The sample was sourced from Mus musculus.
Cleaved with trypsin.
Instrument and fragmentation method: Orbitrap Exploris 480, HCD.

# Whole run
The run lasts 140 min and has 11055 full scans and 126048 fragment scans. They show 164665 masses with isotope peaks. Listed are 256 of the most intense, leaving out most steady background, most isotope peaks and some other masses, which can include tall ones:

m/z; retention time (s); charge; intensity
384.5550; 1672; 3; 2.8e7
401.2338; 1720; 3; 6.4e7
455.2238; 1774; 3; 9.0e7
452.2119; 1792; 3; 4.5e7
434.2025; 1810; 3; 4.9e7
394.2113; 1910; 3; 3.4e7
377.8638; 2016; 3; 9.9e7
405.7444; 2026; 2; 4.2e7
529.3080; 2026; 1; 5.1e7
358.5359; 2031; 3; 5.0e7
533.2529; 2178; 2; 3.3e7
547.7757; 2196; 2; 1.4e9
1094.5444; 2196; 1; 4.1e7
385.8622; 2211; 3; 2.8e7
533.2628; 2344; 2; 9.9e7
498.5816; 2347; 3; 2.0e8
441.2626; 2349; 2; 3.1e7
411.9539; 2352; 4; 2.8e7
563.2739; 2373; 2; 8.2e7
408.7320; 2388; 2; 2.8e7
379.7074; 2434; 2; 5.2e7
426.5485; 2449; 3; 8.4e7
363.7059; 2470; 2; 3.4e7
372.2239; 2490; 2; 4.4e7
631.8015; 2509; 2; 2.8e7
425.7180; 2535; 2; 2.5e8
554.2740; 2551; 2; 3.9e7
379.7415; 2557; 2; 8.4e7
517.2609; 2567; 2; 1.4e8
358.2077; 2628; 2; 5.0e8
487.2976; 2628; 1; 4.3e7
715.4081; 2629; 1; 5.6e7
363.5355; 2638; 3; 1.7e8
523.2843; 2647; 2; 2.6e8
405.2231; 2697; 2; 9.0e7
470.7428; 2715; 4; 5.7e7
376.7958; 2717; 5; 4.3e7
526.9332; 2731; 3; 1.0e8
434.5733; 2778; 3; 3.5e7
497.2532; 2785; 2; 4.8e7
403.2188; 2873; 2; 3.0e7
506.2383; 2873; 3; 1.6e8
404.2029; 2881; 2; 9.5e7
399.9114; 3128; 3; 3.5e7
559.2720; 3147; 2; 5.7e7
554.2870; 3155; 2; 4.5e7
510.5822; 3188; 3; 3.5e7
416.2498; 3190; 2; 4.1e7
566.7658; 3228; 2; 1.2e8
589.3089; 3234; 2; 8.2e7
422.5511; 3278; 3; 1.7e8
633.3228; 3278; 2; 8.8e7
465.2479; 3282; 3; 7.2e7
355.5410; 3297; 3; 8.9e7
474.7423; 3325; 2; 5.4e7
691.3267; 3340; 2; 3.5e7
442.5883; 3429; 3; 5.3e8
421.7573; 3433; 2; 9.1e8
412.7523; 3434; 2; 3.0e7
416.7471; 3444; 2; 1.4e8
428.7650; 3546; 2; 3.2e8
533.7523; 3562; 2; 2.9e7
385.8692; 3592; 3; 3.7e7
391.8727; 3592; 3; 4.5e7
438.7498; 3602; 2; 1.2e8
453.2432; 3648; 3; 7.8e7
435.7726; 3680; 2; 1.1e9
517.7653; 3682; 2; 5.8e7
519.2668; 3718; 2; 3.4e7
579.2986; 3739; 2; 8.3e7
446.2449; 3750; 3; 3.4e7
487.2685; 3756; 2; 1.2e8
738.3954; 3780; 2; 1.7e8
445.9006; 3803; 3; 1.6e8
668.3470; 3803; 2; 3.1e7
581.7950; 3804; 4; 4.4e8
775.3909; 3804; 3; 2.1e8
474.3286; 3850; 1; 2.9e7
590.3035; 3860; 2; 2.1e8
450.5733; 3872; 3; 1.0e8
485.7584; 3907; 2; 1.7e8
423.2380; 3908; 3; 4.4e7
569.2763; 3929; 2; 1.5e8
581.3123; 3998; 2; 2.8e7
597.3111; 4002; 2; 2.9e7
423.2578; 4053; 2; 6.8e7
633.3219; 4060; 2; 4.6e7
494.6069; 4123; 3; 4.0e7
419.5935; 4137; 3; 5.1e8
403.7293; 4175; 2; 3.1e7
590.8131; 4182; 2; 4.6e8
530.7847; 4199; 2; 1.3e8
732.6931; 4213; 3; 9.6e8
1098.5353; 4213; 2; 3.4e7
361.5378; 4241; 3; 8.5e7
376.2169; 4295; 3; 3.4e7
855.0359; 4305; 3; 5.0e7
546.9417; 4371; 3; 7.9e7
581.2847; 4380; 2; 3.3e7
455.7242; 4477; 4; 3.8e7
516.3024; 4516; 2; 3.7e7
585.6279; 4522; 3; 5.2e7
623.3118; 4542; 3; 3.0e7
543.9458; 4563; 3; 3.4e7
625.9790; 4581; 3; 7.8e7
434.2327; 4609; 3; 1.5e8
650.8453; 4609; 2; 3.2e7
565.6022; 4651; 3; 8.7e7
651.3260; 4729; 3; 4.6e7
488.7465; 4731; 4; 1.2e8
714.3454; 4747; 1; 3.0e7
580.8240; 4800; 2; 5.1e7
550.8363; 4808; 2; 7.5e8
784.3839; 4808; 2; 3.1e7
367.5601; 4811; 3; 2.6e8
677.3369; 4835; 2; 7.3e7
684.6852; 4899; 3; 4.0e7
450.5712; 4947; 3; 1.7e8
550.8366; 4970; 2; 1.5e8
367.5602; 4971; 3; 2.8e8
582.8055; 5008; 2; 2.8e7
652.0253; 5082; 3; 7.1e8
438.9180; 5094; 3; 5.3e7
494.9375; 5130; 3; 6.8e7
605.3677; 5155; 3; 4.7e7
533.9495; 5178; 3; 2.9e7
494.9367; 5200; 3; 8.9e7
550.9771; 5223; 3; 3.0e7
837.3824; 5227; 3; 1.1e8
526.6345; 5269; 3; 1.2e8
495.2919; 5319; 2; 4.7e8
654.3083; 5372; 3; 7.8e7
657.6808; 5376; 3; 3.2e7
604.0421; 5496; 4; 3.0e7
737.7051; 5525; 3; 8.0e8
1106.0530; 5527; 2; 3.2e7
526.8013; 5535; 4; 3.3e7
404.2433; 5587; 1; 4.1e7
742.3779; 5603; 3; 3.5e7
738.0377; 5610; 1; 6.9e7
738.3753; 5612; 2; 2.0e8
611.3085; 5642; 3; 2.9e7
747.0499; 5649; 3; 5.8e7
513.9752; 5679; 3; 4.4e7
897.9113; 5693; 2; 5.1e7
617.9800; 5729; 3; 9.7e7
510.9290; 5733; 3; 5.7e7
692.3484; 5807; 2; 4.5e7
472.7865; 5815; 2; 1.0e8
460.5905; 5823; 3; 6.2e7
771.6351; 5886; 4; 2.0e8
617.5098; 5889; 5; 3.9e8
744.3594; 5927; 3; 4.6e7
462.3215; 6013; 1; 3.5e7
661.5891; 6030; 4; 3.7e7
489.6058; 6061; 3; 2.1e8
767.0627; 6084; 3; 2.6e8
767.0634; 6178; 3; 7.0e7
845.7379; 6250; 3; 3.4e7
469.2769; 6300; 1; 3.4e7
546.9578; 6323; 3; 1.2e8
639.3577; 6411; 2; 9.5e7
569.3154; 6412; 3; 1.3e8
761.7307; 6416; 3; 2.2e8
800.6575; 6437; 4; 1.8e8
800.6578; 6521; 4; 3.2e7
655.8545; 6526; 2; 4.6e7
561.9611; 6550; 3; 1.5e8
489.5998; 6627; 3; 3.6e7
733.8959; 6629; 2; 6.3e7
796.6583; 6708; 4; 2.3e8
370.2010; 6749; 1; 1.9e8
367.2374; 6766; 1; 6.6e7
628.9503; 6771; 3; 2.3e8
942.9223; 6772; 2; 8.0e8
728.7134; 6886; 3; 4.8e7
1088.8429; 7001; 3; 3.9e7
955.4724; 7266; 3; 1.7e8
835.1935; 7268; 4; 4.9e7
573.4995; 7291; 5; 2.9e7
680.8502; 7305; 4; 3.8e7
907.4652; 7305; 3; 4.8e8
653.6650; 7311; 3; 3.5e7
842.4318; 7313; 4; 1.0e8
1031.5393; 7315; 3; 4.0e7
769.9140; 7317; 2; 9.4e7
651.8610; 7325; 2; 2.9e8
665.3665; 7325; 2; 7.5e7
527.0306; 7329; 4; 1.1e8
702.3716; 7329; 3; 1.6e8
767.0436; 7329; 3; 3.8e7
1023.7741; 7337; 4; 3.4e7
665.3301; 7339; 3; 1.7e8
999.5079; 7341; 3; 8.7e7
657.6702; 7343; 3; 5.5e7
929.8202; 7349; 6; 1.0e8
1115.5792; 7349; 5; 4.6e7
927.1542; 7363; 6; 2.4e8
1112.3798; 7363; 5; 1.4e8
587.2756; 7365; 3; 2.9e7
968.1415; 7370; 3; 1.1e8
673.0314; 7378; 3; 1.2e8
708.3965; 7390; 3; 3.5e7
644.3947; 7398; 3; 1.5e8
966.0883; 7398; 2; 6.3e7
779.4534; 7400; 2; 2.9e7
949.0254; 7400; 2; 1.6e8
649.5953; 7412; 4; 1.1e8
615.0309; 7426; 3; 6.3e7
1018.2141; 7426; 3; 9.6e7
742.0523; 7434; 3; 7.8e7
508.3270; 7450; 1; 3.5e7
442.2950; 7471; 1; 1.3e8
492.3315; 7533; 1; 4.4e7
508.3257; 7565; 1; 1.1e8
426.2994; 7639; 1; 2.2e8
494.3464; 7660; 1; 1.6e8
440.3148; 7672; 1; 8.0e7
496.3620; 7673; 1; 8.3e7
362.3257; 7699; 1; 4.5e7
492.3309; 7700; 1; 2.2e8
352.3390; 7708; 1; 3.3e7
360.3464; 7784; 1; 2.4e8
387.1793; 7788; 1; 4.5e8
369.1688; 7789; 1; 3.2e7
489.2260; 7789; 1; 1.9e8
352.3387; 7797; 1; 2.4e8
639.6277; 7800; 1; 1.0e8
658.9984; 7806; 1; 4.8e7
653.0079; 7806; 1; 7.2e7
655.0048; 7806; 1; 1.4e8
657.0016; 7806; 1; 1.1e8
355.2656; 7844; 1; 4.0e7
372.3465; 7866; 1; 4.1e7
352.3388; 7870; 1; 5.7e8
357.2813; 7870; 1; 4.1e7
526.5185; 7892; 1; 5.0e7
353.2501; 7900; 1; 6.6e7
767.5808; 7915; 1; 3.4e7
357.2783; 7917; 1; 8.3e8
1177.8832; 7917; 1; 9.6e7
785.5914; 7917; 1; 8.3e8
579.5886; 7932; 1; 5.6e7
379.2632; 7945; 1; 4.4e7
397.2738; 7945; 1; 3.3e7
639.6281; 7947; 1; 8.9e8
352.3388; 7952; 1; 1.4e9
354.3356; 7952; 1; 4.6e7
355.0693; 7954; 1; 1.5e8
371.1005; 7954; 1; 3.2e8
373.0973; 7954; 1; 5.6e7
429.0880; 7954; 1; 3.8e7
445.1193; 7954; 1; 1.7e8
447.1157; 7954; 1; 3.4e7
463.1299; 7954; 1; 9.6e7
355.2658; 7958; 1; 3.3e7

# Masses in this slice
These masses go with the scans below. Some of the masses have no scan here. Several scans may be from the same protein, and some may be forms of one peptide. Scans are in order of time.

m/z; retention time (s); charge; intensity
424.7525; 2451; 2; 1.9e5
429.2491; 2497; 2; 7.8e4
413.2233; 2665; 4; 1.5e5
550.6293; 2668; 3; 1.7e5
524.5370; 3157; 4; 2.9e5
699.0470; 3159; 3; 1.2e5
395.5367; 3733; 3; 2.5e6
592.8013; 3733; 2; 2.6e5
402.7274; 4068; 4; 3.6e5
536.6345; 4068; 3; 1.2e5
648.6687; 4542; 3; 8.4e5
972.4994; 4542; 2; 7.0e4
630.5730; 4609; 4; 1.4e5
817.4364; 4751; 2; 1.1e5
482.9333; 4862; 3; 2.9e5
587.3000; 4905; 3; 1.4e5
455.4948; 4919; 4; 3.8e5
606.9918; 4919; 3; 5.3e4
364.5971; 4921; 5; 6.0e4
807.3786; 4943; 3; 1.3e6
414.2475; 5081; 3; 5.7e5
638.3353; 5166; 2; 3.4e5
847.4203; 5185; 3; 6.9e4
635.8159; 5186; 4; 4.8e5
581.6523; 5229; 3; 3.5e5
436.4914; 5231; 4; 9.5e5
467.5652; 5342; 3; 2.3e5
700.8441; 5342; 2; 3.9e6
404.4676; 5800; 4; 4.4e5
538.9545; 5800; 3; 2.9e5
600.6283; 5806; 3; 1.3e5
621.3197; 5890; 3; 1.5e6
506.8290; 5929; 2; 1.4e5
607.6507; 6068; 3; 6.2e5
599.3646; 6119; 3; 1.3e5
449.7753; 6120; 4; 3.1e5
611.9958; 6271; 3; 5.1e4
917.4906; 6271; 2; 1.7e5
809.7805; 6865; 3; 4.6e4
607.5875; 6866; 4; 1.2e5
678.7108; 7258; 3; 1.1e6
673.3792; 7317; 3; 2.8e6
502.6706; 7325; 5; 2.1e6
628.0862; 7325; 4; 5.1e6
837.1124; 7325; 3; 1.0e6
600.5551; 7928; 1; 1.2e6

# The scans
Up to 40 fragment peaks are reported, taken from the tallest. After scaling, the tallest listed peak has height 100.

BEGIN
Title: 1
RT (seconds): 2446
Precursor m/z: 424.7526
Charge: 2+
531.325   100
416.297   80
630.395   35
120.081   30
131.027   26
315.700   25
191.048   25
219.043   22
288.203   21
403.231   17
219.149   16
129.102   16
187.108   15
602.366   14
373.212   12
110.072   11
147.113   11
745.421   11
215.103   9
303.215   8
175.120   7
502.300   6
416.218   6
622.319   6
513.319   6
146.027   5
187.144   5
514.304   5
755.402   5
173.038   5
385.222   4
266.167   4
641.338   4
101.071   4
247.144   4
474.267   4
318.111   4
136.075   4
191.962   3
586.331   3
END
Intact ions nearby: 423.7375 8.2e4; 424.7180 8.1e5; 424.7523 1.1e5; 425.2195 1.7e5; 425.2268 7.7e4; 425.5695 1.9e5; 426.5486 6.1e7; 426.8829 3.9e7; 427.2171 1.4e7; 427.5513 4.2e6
What each peak is:
F immonium 120.081
y1-H2O 129.102
y1 147.113
a2 219.149
b2 247.144
y4²⁺ 266.167
y2 303.215
internal-DLR 385.222
y3 416.297
y4-H2O 513.319
y4-NH3 514.304
y4 531.325
y5 602.366
Call: FVADLRK
Reliability: 85%

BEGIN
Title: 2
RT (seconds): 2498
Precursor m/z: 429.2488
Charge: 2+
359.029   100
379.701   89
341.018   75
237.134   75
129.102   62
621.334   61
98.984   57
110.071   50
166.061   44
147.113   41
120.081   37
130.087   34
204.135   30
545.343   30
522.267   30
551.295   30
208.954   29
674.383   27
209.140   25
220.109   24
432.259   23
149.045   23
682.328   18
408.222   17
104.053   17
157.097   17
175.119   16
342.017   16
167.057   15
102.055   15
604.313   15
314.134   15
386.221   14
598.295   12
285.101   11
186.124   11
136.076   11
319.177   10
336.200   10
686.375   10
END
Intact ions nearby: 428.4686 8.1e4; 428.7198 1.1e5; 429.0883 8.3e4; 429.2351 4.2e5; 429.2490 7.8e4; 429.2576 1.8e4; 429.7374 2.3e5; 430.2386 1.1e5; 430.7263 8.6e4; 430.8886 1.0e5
What each peak is: none made
Call: no confident match

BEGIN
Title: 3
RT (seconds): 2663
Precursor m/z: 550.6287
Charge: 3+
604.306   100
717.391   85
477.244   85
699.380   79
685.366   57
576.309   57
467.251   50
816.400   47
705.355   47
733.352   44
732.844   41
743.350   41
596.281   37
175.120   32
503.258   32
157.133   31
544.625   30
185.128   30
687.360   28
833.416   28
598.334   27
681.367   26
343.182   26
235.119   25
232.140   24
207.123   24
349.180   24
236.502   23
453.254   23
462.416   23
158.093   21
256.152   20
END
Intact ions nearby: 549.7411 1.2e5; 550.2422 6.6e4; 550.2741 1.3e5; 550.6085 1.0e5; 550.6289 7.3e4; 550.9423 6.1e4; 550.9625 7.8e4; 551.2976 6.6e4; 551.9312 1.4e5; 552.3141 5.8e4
What each peak is:
y1-NH3 158.093
y1 175.120
internal-PH-CO 207.123
y2 232.140
internal-PH 235.119
b9²⁺ 467.251
y5 503.258
p-H2O³⁺ 544.625
b6 598.334
y6 604.306
b7-H2O 681.367
b7 699.380
y7 717.391
Call: REIAGATPHITAAEGR
Reliability: 90%
Apparently also in the isolation window: ALSRQEMQEVQSSR, 3+, precursor 550.27. Ions: b2 185.128, y4 477.244, y5 576.309, b6 685.366, y6 705.355, b7 816.400, y7 833.416

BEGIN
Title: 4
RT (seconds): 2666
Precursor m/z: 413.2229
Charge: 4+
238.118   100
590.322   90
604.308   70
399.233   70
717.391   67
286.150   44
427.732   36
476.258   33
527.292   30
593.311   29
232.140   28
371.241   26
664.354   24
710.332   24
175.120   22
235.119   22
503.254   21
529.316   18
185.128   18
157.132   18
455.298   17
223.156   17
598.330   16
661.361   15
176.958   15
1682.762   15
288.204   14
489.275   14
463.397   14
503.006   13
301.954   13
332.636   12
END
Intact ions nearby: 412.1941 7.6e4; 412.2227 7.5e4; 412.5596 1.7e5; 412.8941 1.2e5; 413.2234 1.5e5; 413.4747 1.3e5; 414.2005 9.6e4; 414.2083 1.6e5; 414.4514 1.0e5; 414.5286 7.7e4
The same neutral mass as scan 3, in a different charge state and at about the same time. Shared peaks include that scan's b6, y1, y2, y5, y6 and y7.
What each peak is:
internal-IA-CO 157.132
y1 175.120
internal-IA 185.128
y2 232.140
internal-PH 235.119
b2 286.150
a3 371.241
b3 399.233
y8²⁺ 427.732
y9²⁺ 476.258
y5 503.254
b5 527.292
b6 598.330
y6 604.308
y7 717.391
Call: REIAGATPHITAAEGR
Reliability: 99%

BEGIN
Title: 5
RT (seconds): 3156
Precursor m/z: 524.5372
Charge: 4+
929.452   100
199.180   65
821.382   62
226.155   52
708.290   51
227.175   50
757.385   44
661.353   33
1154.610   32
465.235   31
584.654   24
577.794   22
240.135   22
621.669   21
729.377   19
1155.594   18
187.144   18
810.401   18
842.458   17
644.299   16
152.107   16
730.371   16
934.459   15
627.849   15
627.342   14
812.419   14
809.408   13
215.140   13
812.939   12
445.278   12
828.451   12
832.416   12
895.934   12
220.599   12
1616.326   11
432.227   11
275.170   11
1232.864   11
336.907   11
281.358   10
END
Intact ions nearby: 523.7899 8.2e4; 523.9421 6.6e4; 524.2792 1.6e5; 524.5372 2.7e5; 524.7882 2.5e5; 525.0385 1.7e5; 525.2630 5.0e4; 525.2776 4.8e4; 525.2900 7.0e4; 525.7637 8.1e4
What each peak is:
a2 187.144
b2 215.140
y2 275.170
y4 445.278
y8²⁺ 465.235
y15³⁺ 584.654
y11²⁺ 627.342
y11²⁺ M+1 627.849
y17³⁺ 661.353
b6 729.377
y14²⁺ 812.419
y7 832.416
b7 842.458
y8 929.452
y10 1154.610
Call: LTEKEQIVPKPEEEVAQK
Reliability: 99%

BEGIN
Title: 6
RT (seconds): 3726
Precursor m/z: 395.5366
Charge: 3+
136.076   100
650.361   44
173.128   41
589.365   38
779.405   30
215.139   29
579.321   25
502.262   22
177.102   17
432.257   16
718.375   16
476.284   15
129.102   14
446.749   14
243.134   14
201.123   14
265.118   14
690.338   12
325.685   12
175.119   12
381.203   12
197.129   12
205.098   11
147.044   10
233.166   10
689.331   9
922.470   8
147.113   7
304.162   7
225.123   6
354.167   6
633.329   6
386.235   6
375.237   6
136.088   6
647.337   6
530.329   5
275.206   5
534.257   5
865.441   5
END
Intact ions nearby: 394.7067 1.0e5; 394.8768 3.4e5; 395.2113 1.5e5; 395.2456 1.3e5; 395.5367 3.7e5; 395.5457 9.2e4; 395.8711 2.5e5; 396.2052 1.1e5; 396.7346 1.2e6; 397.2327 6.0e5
What each peak is:
Y immonium 136.076
y1 175.119
internal-EL-CO 215.139
internal-EL-H2O 225.123
internal-EL 243.134
a2 265.118
y2 304.162
y5²⁺ 325.685
y6-H2O²⁺ 381.203
y3 432.257
y7²⁺ 446.749
y8-H2O²⁺ 502.262
y4 579.321
y5 650.361
y6 779.405
Call: YELEAFKER
Reliability: 99%
Apparently also in the isolation window: IFGFANEEKK, 3+, precursor 394.88. Ions: y1 147.113, y2 275.206, y5 647.337, y6 718.375, y7 865.441, y8 922.470

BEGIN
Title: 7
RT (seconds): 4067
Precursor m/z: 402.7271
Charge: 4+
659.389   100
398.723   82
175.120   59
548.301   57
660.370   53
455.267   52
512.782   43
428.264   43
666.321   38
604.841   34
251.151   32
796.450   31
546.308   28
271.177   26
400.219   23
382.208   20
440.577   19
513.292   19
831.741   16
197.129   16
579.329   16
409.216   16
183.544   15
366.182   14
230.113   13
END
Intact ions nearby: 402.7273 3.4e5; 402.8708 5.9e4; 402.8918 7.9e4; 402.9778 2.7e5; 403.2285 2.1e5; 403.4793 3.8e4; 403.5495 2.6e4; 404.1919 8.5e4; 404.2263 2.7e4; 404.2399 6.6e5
What each peak is:
y1 175.120
internal-TQ 230.113
internal-LH 251.151
internal-DLH 366.182
b4-H2O 382.208
y6²⁺ 398.723
b4 400.219
y7²⁺ 455.267
y8²⁺ 512.782
y4 546.308
y9²⁺ 548.301
y10²⁺ 604.841
y5 659.389
y6 796.450
Call: LGTQLADLHLENKR
Reliability: 99%

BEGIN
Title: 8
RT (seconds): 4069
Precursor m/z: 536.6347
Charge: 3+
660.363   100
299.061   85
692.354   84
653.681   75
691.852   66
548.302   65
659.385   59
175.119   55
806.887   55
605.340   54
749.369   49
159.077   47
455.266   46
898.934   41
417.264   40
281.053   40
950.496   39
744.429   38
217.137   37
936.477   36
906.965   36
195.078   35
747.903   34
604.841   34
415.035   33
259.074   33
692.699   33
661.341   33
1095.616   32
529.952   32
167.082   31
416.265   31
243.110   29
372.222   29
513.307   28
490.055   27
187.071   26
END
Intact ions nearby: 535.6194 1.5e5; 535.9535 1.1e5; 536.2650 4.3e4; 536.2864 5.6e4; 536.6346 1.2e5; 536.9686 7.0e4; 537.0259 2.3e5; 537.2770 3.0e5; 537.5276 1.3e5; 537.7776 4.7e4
Same neutral mass as scan 7, in a different charge state and at about the same time. Shared peaks include scan 7's y1, y5, y7²⁺, y9²⁺ and y10²⁺.
What each peak is:
y1 175.119
y3 417.264
y7²⁺ 455.266
b5 513.307
y9²⁺ 548.302
y10²⁺ 604.841
y5 659.385
y11-NH3²⁺ 660.363
y13²⁺ 747.903
Call: LGTQLADLHLENKR
Reliability: 99%

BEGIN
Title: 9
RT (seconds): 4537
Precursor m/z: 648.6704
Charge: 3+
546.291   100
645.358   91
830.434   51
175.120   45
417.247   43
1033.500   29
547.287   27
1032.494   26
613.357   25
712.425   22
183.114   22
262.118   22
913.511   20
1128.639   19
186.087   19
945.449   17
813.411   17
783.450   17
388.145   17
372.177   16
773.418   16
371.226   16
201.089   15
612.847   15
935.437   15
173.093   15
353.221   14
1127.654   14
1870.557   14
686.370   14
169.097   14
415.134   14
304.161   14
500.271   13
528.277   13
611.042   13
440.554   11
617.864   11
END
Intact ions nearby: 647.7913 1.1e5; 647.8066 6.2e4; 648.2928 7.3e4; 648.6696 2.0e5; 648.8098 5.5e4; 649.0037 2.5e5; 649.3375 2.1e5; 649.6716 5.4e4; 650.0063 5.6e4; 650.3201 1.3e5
What each peak is:
internal-AE-CO 173.093
y1 175.120
internal-GQ 186.087
internal-AE 201.089
y2 304.161
b3-H2O 353.221
b3 371.226
internal-ELE 372.177
internal-SDGQ 388.145
y3 417.247
b9²⁺ 500.271
y4-H2O 528.277
y4 546.291
b5 613.357
y5 645.358
b6 712.425
y6 773.418
b7 783.450
y7-NH3 813.411
y7 830.434
y8 945.449
y9 1032.494
y9 M+1 1033.500
Call: LKELEVAESDGQVELER
Reliability: 99%

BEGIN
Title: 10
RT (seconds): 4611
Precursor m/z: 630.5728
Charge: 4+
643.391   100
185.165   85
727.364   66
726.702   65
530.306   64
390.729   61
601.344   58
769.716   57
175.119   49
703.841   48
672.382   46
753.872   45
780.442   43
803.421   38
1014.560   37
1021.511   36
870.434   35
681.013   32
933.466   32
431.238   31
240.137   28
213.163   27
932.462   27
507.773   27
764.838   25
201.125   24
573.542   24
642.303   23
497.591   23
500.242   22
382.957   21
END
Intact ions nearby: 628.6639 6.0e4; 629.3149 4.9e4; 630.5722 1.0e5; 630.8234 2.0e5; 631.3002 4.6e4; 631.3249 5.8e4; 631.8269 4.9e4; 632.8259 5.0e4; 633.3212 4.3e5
What each peak is:
y1 175.119
a2 185.165
b2 213.163
b4²⁺ 240.137
y6²⁺ 390.729
y3 431.238
y8²⁺ 507.773
y4 530.306
y5 643.391
y17³⁺ 681.013
b12²⁺ 703.841
y18³⁺ 726.702
y19³⁺ 769.716
y6 780.442
b15²⁺ 870.434
y8 1014.560
Call: LVEHDQLRDGQDVYAHLVQQR
Reliability: 99%

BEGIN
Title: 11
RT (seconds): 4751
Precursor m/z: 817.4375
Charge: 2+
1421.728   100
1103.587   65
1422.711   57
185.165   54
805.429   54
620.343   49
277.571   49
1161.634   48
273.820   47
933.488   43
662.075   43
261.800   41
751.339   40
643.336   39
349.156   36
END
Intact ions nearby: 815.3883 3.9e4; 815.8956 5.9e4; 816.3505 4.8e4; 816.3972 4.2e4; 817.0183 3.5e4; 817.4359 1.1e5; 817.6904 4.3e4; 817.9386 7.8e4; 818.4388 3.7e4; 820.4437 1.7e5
What each peak is:
a2 185.165
y5 620.343
y7 805.429
y8 933.488
y10 1103.587
y14 1421.728
Call: LVSSSGGLQNAQFGIR
Reliability: 90%

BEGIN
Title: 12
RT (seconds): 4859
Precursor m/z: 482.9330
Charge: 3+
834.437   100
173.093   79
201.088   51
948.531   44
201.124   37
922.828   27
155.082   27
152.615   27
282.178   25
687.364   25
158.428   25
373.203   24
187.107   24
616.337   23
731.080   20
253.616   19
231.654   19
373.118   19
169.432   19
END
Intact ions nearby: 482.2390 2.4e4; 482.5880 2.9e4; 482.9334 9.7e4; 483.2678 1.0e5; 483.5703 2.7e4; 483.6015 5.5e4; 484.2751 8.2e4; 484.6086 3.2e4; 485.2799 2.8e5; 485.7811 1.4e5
What each peak is:
a2 173.093
y3²⁺ 187.107
b2 201.088
internal-LS 201.124
y3 373.203
y5 616.337
y6 687.364
y7 834.437
Call: AELSVIFADKPEK
Reliability: 90%

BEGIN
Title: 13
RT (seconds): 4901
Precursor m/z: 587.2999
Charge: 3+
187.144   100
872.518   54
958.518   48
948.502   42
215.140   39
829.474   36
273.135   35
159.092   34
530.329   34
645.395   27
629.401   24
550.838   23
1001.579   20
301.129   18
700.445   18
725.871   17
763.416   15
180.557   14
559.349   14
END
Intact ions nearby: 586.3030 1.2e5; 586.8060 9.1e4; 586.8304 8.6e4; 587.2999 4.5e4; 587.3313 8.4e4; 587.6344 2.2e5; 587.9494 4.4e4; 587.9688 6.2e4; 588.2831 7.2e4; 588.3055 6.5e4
What each peak is:
W immonium 159.092
a2 273.135
b2 301.129
y6 645.395
y9 872.518
y10 1001.579
Call: NWTEDIEGGISSPVKK
Reliability: 90%
Apparently also in the isolation window: TLEEAVGNIVK, 2+, precursor 586.83. Ions: b2 215.140, y5 530.329, y6 629.401, y8 829.474, y9 958.518

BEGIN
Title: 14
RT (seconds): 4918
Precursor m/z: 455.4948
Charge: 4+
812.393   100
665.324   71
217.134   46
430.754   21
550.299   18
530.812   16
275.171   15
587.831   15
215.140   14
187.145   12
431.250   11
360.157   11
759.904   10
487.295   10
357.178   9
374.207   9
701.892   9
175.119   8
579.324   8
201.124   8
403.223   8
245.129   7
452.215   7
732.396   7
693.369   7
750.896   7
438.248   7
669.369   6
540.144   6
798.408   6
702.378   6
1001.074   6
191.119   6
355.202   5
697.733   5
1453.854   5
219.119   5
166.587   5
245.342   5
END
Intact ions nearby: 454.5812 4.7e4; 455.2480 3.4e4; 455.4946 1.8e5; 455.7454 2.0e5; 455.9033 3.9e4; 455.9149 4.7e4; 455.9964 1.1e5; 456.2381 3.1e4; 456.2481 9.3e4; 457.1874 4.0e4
What each peak is:
y1 175.119
b2 201.124
y6²⁺ 374.207
y7²⁺ 430.754
y8²⁺ 487.295
y9²⁺ 530.812
y10-NH3²⁺ 579.324
y10²⁺ 587.831
y12-NH3²⁺ 693.369
y12²⁺ 701.892
y13-NH3²⁺ 750.896
Call: LSTDDLNSLIAHAHRR
Reliability: 99%

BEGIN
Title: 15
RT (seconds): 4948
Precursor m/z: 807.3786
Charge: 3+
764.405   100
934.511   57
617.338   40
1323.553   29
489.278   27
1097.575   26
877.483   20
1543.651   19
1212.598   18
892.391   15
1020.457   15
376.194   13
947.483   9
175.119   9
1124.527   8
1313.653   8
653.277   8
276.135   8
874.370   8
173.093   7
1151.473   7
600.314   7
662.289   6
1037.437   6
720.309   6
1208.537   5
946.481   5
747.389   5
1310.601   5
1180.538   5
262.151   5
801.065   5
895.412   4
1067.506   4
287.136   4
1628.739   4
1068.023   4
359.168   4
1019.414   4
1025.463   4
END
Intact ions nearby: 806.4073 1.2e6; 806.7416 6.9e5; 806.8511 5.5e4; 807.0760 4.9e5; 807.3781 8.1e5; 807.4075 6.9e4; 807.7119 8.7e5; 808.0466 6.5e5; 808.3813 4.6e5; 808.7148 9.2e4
What each peak is:
b2 173.093
y1 175.119
y2 262.151
internal-FQ 276.135
b3 287.136
y3-NH3 359.168
y3 376.194
y4 489.278
y5-NH3 600.314
y5 617.338
b12-H2O²⁺ 653.277
b12²⁺ 662.289
y6-NH3 747.389
y6 764.405
b8-H2O 874.370
y7 877.483
b8 892.391
y8 934.511
b9 1020.457
y18²⁺ 1067.506
y9 1097.575
y19²⁺ 1124.527
a11 1180.538
b11 1208.537
y10 1212.598
y11 1313.653
b12 1323.553
b14 1543.651
Call: ATNYNRGDQSTDYGIFQINSR
Reliability: 99%

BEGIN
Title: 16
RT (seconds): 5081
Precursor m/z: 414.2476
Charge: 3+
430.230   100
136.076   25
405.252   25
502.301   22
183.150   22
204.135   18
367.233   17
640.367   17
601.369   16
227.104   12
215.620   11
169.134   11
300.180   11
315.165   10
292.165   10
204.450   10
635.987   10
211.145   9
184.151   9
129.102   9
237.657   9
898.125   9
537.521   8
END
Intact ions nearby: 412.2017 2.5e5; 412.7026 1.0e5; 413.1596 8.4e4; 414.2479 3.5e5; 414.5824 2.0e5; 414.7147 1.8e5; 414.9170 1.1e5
What each peak is:
y1-H2O 129.102
Y immonium 136.076
internal-LP-CO 183.150
y2 204.135
internal-LP 211.145
y4²⁺ 215.620
internal-PE 227.104
b2 292.165
y3-H2O 315.165
b3 405.252
y4 430.230
b4 502.301
b5 601.369
y6 640.367
Call: YKLPVPLPEGK
Reliability: 99%

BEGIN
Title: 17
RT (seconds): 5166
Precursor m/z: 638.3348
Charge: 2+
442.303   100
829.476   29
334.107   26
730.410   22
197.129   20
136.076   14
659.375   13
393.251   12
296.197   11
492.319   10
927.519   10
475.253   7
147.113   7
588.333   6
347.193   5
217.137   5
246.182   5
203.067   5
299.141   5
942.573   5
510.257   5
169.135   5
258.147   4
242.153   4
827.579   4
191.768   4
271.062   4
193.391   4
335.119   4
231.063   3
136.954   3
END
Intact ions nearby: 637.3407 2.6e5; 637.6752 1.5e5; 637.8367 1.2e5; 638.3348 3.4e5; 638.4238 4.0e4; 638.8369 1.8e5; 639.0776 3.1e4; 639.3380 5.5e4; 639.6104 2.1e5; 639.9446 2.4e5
What each peak is:
y1 147.113
b2 203.067
internal-VAA 242.153
y2-H2O 258.147
b3 334.107
y3 347.193
y4 475.253
y5 588.333
y6 659.375
y7 730.410
y8 829.476
y9 942.573
Call: SDMIVAAIQAEK
Reliability: 99%

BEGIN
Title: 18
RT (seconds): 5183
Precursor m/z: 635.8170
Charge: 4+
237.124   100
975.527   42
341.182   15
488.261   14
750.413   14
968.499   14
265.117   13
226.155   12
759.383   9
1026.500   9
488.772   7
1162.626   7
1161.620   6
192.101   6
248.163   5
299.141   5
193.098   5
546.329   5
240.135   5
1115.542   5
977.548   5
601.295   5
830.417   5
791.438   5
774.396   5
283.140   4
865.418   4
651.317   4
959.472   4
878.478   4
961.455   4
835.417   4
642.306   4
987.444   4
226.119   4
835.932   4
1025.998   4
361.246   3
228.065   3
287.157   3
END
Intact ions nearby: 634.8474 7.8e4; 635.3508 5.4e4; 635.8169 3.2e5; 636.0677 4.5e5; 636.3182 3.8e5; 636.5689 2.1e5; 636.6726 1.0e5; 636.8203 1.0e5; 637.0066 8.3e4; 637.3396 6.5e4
What each peak is:
internal-PQ 226.119
internal-PK 226.155
a2 237.124
y2 248.163
b2 265.117
internal-PQG 283.140
internal-PKD 341.182
y3 361.246
y9²⁺ 488.261
y5 546.329
y7 750.413
y19³⁺ 759.383
y13²⁺ 774.396
b7 865.418
y8 878.478
y16-H2O²⁺ 959.472
y16²⁺ 968.499
y9 975.527
y17²⁺ 1025.998
y10 1161.620
y10 M+1 1162.626
Call: TYPKDPYQEEKWPQGFGQLTK
Reliability: 99%

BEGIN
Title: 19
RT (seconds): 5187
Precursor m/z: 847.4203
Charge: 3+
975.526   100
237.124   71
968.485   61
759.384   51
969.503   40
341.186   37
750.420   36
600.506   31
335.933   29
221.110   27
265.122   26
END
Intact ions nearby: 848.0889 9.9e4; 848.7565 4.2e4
The same neutral mass as scan 18, in a different charge state and at about the same time. Recurring here: that scan's b2, y7, y9, y16²⁺ and y19³⁺.
What each peak is:
a2 237.124
b2 265.122
y7 750.420
y19³⁺ 759.384
y16²⁺ 968.485
y9 975.526
Call: TYPKDPYQEEKWPQGFGQLTK
Reliability: 60%

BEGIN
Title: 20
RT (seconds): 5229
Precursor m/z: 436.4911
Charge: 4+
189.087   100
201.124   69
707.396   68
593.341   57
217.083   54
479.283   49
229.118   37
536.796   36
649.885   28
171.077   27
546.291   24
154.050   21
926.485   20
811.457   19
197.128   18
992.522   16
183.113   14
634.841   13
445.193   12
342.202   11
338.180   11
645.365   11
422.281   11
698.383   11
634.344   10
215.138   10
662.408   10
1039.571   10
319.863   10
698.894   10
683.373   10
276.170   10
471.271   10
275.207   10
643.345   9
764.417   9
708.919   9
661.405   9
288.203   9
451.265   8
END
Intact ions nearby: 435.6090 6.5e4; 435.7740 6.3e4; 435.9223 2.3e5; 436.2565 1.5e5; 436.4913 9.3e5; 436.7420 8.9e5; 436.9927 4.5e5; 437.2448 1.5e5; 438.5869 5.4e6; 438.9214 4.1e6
What each peak is:
a2 189.087
b2 217.083
internal-ID 229.118
y2 275.207
internal-FK 276.170
y7³⁺ 319.863
internal-IDL 342.202
y3 422.281
b4 445.193
y7²⁺ 479.283
y8²⁺ 536.796
y9²⁺ 593.341
y10²⁺ 649.885
y11-H2O²⁺ 698.383
y11-NH3²⁺ 698.894
y11²⁺ 707.396
Call: SEIDLLDIRHEFKK
Reliability: 99%
Apparently also in the isolation window: ISHLPLVEELR, 3+, precursor 435.92. Ions: b2 201.124, y2 288.203, b3 338.180, b4 451.265, y4 546.291, b6 661.405

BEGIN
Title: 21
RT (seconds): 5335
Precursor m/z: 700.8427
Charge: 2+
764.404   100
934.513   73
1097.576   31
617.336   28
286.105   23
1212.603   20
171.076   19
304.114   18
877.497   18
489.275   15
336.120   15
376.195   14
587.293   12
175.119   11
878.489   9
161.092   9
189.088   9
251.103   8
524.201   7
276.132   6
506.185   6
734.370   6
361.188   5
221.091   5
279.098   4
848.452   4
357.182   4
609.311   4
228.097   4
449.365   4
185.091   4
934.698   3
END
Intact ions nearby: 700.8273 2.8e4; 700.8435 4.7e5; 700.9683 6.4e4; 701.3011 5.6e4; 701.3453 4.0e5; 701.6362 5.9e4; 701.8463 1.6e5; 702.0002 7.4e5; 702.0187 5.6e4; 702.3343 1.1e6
Compared with scan 15, this peptide measures about 1019.44 Da lighter. The peaks in common include that scan's y3, y4, y5, y6, y7, y8, y9 and y10. Shifted by that mass: scan 15's b11 to 189.088 (b2 here), b12 to 304.114 (b3 here), b14 to 524.201 (b5 here).
What each peak is:
a2 161.092
b2-H2O 171.076
y1 175.119
b2 189.088
internal-YG 221.091
internal-DY-CO 251.103
internal-DY 279.098
b3-H2O 286.105
b3 304.114
internal-DYG 336.120
y3 376.195
y4 489.275
b5-H2O 506.185
b5 524.201
y5 617.336
y6 764.404
y7 877.497
y8 934.513
y9 1097.576
y10 1212.603
Call: STDYGIFQINSR
Reliability: 99%

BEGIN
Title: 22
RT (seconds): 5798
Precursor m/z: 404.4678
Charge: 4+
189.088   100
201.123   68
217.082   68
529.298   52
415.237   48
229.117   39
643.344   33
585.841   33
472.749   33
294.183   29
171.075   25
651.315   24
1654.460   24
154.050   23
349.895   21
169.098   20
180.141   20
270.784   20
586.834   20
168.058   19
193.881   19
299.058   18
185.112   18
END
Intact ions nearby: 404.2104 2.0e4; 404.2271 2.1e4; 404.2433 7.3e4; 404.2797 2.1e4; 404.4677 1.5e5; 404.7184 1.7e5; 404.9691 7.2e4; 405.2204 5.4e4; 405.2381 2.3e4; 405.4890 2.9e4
Compared with scan 20, this peptide measures about 128.09 Da lighter. The peaks in common include scan 20's b2. Moved by the same mass, divided by the ion's charge: scan 20's y3 to 294.183 (y2 here), y7²⁺ to 415.237 (y6²⁺ here), y8²⁺ to 472.749 (y7²⁺ here), y9²⁺ to 529.298 (y8²⁺ here), y10²⁺ to 585.841 (y9²⁺ here).
What each peak is:
a2 189.088
internal-ID-CO 201.123
b2 217.082
internal-ID 229.117
y2 294.183
y6²⁺ 415.237
y7²⁺ 472.749
y8²⁺ 529.298
y9²⁺ 585.841
y10²⁺ 643.344
Call: SEIDLLDIRHEFK
Reliability: 99%

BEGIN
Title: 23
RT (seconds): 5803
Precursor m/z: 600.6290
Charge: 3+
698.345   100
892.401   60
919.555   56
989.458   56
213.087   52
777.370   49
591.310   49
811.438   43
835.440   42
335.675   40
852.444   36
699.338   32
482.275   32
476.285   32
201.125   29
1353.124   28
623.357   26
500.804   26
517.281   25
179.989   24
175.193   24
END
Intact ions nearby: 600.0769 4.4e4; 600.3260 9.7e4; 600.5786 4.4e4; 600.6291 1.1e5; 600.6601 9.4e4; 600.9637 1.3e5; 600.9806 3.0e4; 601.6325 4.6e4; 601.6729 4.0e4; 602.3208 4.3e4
What each peak is:
internal-TV 201.125
internal-PD 213.087
y4 476.285
y5 591.310
b6 698.345
y7 777.370
b7 811.438
y8 892.401
y9 989.458
Call: AGFHWVIPDGEDTTVR
Reliability: 90%

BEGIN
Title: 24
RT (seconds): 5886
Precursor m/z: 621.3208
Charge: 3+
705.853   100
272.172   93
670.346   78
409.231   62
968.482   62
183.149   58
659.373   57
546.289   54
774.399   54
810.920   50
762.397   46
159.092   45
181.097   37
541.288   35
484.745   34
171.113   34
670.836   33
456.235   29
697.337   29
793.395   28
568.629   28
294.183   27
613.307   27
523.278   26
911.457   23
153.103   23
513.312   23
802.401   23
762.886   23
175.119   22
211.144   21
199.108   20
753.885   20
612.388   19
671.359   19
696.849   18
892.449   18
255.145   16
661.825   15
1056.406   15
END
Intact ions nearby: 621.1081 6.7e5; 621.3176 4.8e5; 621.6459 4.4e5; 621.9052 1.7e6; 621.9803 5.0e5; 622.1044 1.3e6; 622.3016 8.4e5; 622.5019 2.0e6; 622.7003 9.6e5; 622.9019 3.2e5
What each peak is: none made
Call: no confident match

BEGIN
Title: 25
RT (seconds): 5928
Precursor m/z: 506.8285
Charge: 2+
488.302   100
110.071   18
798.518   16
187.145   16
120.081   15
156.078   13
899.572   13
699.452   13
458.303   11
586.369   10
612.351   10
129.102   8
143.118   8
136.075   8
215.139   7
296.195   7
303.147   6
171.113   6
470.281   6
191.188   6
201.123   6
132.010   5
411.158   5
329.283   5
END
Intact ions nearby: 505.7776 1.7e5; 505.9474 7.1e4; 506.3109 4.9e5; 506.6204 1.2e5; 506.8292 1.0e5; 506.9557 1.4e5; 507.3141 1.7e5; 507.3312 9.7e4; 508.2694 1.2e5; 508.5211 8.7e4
What each peak is:
a2 187.145
b2 215.139
b3-H2O 296.195
y4 458.303
y5 586.369
y6 699.452
y7 798.518
y8 899.572
Call: LTVLQLGIR
Reliability: 99%

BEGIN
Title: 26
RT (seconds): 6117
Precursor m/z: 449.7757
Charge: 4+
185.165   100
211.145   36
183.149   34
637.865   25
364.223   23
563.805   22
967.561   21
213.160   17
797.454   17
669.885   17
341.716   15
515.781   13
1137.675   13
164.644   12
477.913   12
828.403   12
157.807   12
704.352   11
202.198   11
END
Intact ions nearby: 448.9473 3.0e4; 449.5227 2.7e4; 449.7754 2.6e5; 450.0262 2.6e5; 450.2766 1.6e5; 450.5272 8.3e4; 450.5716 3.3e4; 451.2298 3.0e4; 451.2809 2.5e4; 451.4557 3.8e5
What each peak is:
internal-LP-CO 183.149
a2 185.165
internal-LP 211.145
b2 213.160
y6²⁺ 341.716
y12²⁺ 637.865
b13²⁺ 669.885
y7 797.454
y9 967.561
y11 1137.675
Call: VLPIVHGLGIDSHLVVK
Reliability: 90%

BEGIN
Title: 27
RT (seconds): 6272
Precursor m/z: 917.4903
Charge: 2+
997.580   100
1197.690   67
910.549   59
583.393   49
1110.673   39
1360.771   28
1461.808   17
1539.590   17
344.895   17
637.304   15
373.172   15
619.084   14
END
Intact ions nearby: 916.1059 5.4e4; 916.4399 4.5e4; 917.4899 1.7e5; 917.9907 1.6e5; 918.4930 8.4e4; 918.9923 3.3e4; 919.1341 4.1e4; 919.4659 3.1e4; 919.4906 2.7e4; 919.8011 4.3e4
What each peak is:
b4 373.172
y5 583.393
y10 910.549
y11 997.580
y12 1110.673
y13 1197.690
y14 1360.771
y15 1461.808
Call: SGLDTYSLSGGGGVPVLVR
Reliability: 90%

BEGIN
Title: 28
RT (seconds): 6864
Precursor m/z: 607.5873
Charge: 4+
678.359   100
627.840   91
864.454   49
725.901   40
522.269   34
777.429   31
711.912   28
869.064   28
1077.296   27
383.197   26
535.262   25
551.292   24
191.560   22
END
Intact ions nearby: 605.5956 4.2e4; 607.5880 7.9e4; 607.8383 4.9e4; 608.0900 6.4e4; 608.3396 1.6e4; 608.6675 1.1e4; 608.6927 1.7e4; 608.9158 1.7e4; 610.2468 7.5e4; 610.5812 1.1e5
What each peak is:
y4 522.269
b10²⁺ 627.840
y6 678.359
b12²⁺ 725.901
y7 777.429
y8 864.454
Call: REEIQLKDLEPVLSVGVFNNK
Reliability: 90%

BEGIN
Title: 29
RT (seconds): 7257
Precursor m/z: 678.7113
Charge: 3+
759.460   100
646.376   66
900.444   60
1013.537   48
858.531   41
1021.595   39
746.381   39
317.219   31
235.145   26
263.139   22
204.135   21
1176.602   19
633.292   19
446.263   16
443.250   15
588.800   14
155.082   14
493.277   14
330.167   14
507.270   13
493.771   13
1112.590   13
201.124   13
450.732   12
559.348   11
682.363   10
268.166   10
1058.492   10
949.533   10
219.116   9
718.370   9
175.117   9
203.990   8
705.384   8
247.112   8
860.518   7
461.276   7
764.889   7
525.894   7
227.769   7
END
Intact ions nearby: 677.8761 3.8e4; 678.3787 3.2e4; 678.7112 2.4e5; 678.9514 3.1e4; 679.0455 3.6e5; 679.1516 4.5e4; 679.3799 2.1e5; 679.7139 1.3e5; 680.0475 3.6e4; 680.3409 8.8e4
What each peak is:
internal-PG 155.082
internal-LS 201.124
y2 204.135
a2 219.116
internal-YV-CO 235.145
b2 247.112
internal-YV 263.139
internal-IPG 268.166
y3 317.219
internal-SLE 330.167
internal-LSLE 443.250
y4 446.263
b8²⁺ 450.732
b9²⁺ 507.270
y5 559.348
b10²⁺ 588.800
b5 633.292
y6 646.376
b6 746.381
y7 759.460
y8 858.531
b8 900.444
b9-CH4SO 949.533
b9 1013.537
y9 1021.595
b10 1176.602
Call: M(ox)VEKEIPGIYVLSLEIGK
Reliability: 99%

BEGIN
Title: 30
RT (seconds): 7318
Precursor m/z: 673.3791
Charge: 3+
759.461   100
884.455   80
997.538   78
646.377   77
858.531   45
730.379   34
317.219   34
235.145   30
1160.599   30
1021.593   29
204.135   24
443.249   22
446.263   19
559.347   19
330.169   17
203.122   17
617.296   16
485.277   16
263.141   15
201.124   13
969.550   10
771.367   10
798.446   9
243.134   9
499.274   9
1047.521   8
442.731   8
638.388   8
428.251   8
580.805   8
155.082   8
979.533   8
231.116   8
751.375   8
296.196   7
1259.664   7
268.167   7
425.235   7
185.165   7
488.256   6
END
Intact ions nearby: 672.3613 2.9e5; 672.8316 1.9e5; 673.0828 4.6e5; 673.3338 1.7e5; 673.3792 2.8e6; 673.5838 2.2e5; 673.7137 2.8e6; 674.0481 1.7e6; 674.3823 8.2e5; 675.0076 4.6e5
Against scan 29, this peptide measures about 16.00 Da lighter. Shared peaks include scan 29's y2, y3, y4, y5, y6, y7, y8 and y9. Moved by the same mass, divided by the ion's charge: scan 29's b2 to 231.116, b5 to 617.296, b6 to 730.379, b8 to 884.455, b8²⁺ to 442.731.
What each peak is:
internal-PG 155.082
internal-LS 201.124
a2 203.122
y2 204.135
b2 231.116
internal-YV-CO 235.145
internal-EI 243.134
internal-YV 263.141
internal-IPG 268.167
y3 317.219
internal-SLE 330.169
y4-H2O 428.251
b8²⁺ 442.731
internal-LSLE 443.249
y4 446.263
b4 488.256
b9²⁺ 499.274
y5 559.347
b10²⁺ 580.805
b5 617.296
y6 646.377
b6 730.379
y7 759.461
y8 858.531
b8 884.455
a9 969.550
b9-H2O 979.533
b9 997.538
y9 1021.593
b10 1160.599
b11 1259.664
Call: MVEKEIPGIYVLSLEIGK
Reliability: 99%

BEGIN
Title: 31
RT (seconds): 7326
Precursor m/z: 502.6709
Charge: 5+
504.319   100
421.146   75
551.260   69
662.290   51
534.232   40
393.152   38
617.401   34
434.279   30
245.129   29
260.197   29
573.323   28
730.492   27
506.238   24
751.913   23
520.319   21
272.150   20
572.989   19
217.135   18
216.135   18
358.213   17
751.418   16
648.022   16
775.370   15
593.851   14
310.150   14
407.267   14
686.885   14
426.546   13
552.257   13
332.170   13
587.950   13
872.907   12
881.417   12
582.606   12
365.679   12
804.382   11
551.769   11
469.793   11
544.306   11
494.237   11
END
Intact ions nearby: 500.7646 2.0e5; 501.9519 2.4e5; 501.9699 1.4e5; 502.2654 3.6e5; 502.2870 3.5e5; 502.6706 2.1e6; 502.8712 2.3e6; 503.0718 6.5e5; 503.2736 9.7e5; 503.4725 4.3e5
What each peak is:
internal-SK 216.135
internal-PF-CO 217.135
internal-PF 245.129
y2 260.197
internal-TAH 310.150
internal-IPF 358.213
y3 407.267
b4-H2O 421.146
y7²⁺ 434.279
y8²⁺ 469.793
internal-DHLQ 494.237
y4 504.319
internal-WFTA 506.238
y9²⁺ 520.319
b5-H2O 534.232
y14³⁺ 572.989
y14³⁺ M+1 573.323
y10²⁺ 593.851
y5 617.401
b6-H2O 662.290
y11²⁺ 686.885
y6 730.492
y12²⁺ 751.418
y12²⁺ M+1 751.913
b7-H2O 775.370
b15-H2O²⁺ 881.417
Call: EGDHLQISKEWFTAHIIPFLK
Reliability: 99%

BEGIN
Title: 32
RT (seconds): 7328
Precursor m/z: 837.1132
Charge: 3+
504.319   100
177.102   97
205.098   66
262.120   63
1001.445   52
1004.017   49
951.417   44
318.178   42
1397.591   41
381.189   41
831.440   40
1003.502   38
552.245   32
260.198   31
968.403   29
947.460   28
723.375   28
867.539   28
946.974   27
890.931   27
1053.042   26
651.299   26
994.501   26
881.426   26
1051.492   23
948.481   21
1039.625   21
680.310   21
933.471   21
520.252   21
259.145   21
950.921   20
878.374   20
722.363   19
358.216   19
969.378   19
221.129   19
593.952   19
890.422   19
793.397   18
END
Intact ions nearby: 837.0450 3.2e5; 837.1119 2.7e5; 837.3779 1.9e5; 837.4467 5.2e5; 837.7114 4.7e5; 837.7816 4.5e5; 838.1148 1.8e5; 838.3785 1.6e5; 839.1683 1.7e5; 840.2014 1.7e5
What each peak is:
y2 260.198
internal-IPF 358.216
y4 504.319
b5 552.245
b6 680.310
b7 793.397
p-NH3³⁺ 831.440
y7 867.539
b15-H2O²⁺ 881.426
b15²⁺ 890.422
b15²⁺ M+1 890.931
b16²⁺ 946.974
b17-H2O²⁺ 994.501
b17²⁺ 1003.502
y9 1039.625
Call: EGDHLQISKEWFTAHIIPFLK
Reliability: 90%

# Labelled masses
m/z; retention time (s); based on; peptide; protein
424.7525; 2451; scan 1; FVADLRK; Pmm2
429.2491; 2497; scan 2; unknown; -
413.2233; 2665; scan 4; REIAGATPHITAAEGR; Immt
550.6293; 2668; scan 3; REIAGATPHITAAEGR; Immt
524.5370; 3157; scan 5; LTEKEQIVPKPEEEVAQK; Rpl17
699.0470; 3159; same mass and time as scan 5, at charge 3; LTEKEQIVPKPEEEVAQK; Rpl17
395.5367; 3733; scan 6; YELEAFKER; Cdc37
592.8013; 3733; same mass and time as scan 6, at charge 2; YELEAFKER; Cdc37
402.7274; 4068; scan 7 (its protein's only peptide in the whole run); LGTQLADLHLENKR; Fn3krp (rests on one peptide)
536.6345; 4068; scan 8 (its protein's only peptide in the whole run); LGTQLADLHLENKR; Fn3krp (rests on one peptide)
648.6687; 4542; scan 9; LKELEVAESDGQVELER; Cdc37
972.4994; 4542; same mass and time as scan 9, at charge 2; LKELEVAESDGQVELER; Cdc37
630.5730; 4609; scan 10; LVEHDQLRDGQDVYAHLVQQR; Tap2
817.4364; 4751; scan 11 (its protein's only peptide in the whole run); LVSSSGGLQNAQFGIR; Nagpa (rests on one peptide)
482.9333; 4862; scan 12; AELSVIFADKPEK; Acsl1
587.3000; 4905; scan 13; NWTEDIEGGISSPVKK; Nfic (or a close relative)
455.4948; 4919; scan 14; LSTDDLNSLIAHAHRR; Immt
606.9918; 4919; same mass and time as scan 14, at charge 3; LSTDDLNSLIAHAHRR; Immt
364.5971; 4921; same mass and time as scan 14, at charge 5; LSTDDLNSLIAHAHRR; Immt
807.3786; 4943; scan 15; ATNYNRGDQSTDYGIFQINSR; Lyz2
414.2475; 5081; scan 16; YKLPVPLPEGK; Vrk2
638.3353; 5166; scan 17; SDMIVAAIQAEK; H1-0
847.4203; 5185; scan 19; TYPKDPYQEEKWPQGFGQLTK (uncertain); Acp2, if the peptide is right
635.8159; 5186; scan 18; TYPKDPYQEEKWPQGFGQLTK; Acp2
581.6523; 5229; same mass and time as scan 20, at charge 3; SEIDLLDIRHEFKK; Anxa3
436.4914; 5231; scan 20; SEIDLLDIRHEFKK; Anxa3
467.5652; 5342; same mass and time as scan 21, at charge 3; STDYGIFQINSR; Lyz2 (or a close relative)
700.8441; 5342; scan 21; STDYGIFQINSR; Lyz2 (or a close relative)
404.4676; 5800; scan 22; SEIDLLDIRHEFK; Anxa3
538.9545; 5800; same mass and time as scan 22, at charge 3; SEIDLLDIRHEFK; Anxa3
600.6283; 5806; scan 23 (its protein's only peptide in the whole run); AGFHWVIPDGEDTTVR; Dnase1l1 (rests on one peptide)
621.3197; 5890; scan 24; unknown; -
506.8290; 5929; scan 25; LTVLQLGIR; Vrk2
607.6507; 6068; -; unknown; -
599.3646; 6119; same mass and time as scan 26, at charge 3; VLPIVHGLGIDSHLVVK; Arap1
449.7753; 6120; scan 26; VLPIVHGLGIDSHLVVK; Arap1
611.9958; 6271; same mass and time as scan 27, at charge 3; SGLDTYSLSGGGGVPVLVR; Naglu
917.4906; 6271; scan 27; SGLDTYSLSGGGGVPVLVR; Naglu
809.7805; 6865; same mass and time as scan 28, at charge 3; REEIQLKDLEPVLSVGVFNNK; Tor1b
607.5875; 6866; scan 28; REEIQLKDLEPVLSVGVFNNK; Tor1b
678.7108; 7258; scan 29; M(ox)VEKEIPGIYVLSLEIGK; Ppt1
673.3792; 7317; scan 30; MVEKEIPGIYVLSLEIGK; Ppt1
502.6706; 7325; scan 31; EGDHLQISKEWFTAHIIPFLK; Ppt1
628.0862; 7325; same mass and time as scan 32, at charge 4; EGDHLQISKEWFTAHIIPFLK; Ppt1
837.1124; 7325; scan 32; EGDHLQISKEWFTAHIIPFLK; Ppt1
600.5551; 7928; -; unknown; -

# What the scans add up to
- Scans 3, 4 and 14: 2 peptides of MICOS complex subunit Mic60 (Immt, Q8CAQ8). These scans cover residues 314-329 and 395-410 of its 757 residues.
- Scans 6 and 9: 2 peptides of Hsp90 co-chaperone Cdc37 (Cdc37, Q61081). These scans cover residues 68-84 and 255-263 of its 379 residues.
- Scans 15 and 21: 2 peptides of Lysozyme C-2 (Lyz2, P08905). These scans cover residues 60-80 of its 148 residues. 1 of the peptides could also come from a close relative.
- Scans 16 and 25: 2 peptides of Serine/threonine-protein kinase VRK2 (Vrk2, Q8BN21). These scans cover residues 9-19 and 141-149 of its 503 residues.
- Scans 20 and 22: 2 peptides of Annexin A3 (Anxa3, O35639). These scans cover residues 280-293 of its 323 residues.
- Scans 29, 30, 31 and 32: 2 peptides of Palmitoyl-protein thioesterase 1 (Ppt1, O88531). These scans cover residues 57-74 and 286-306 of its 306 residues.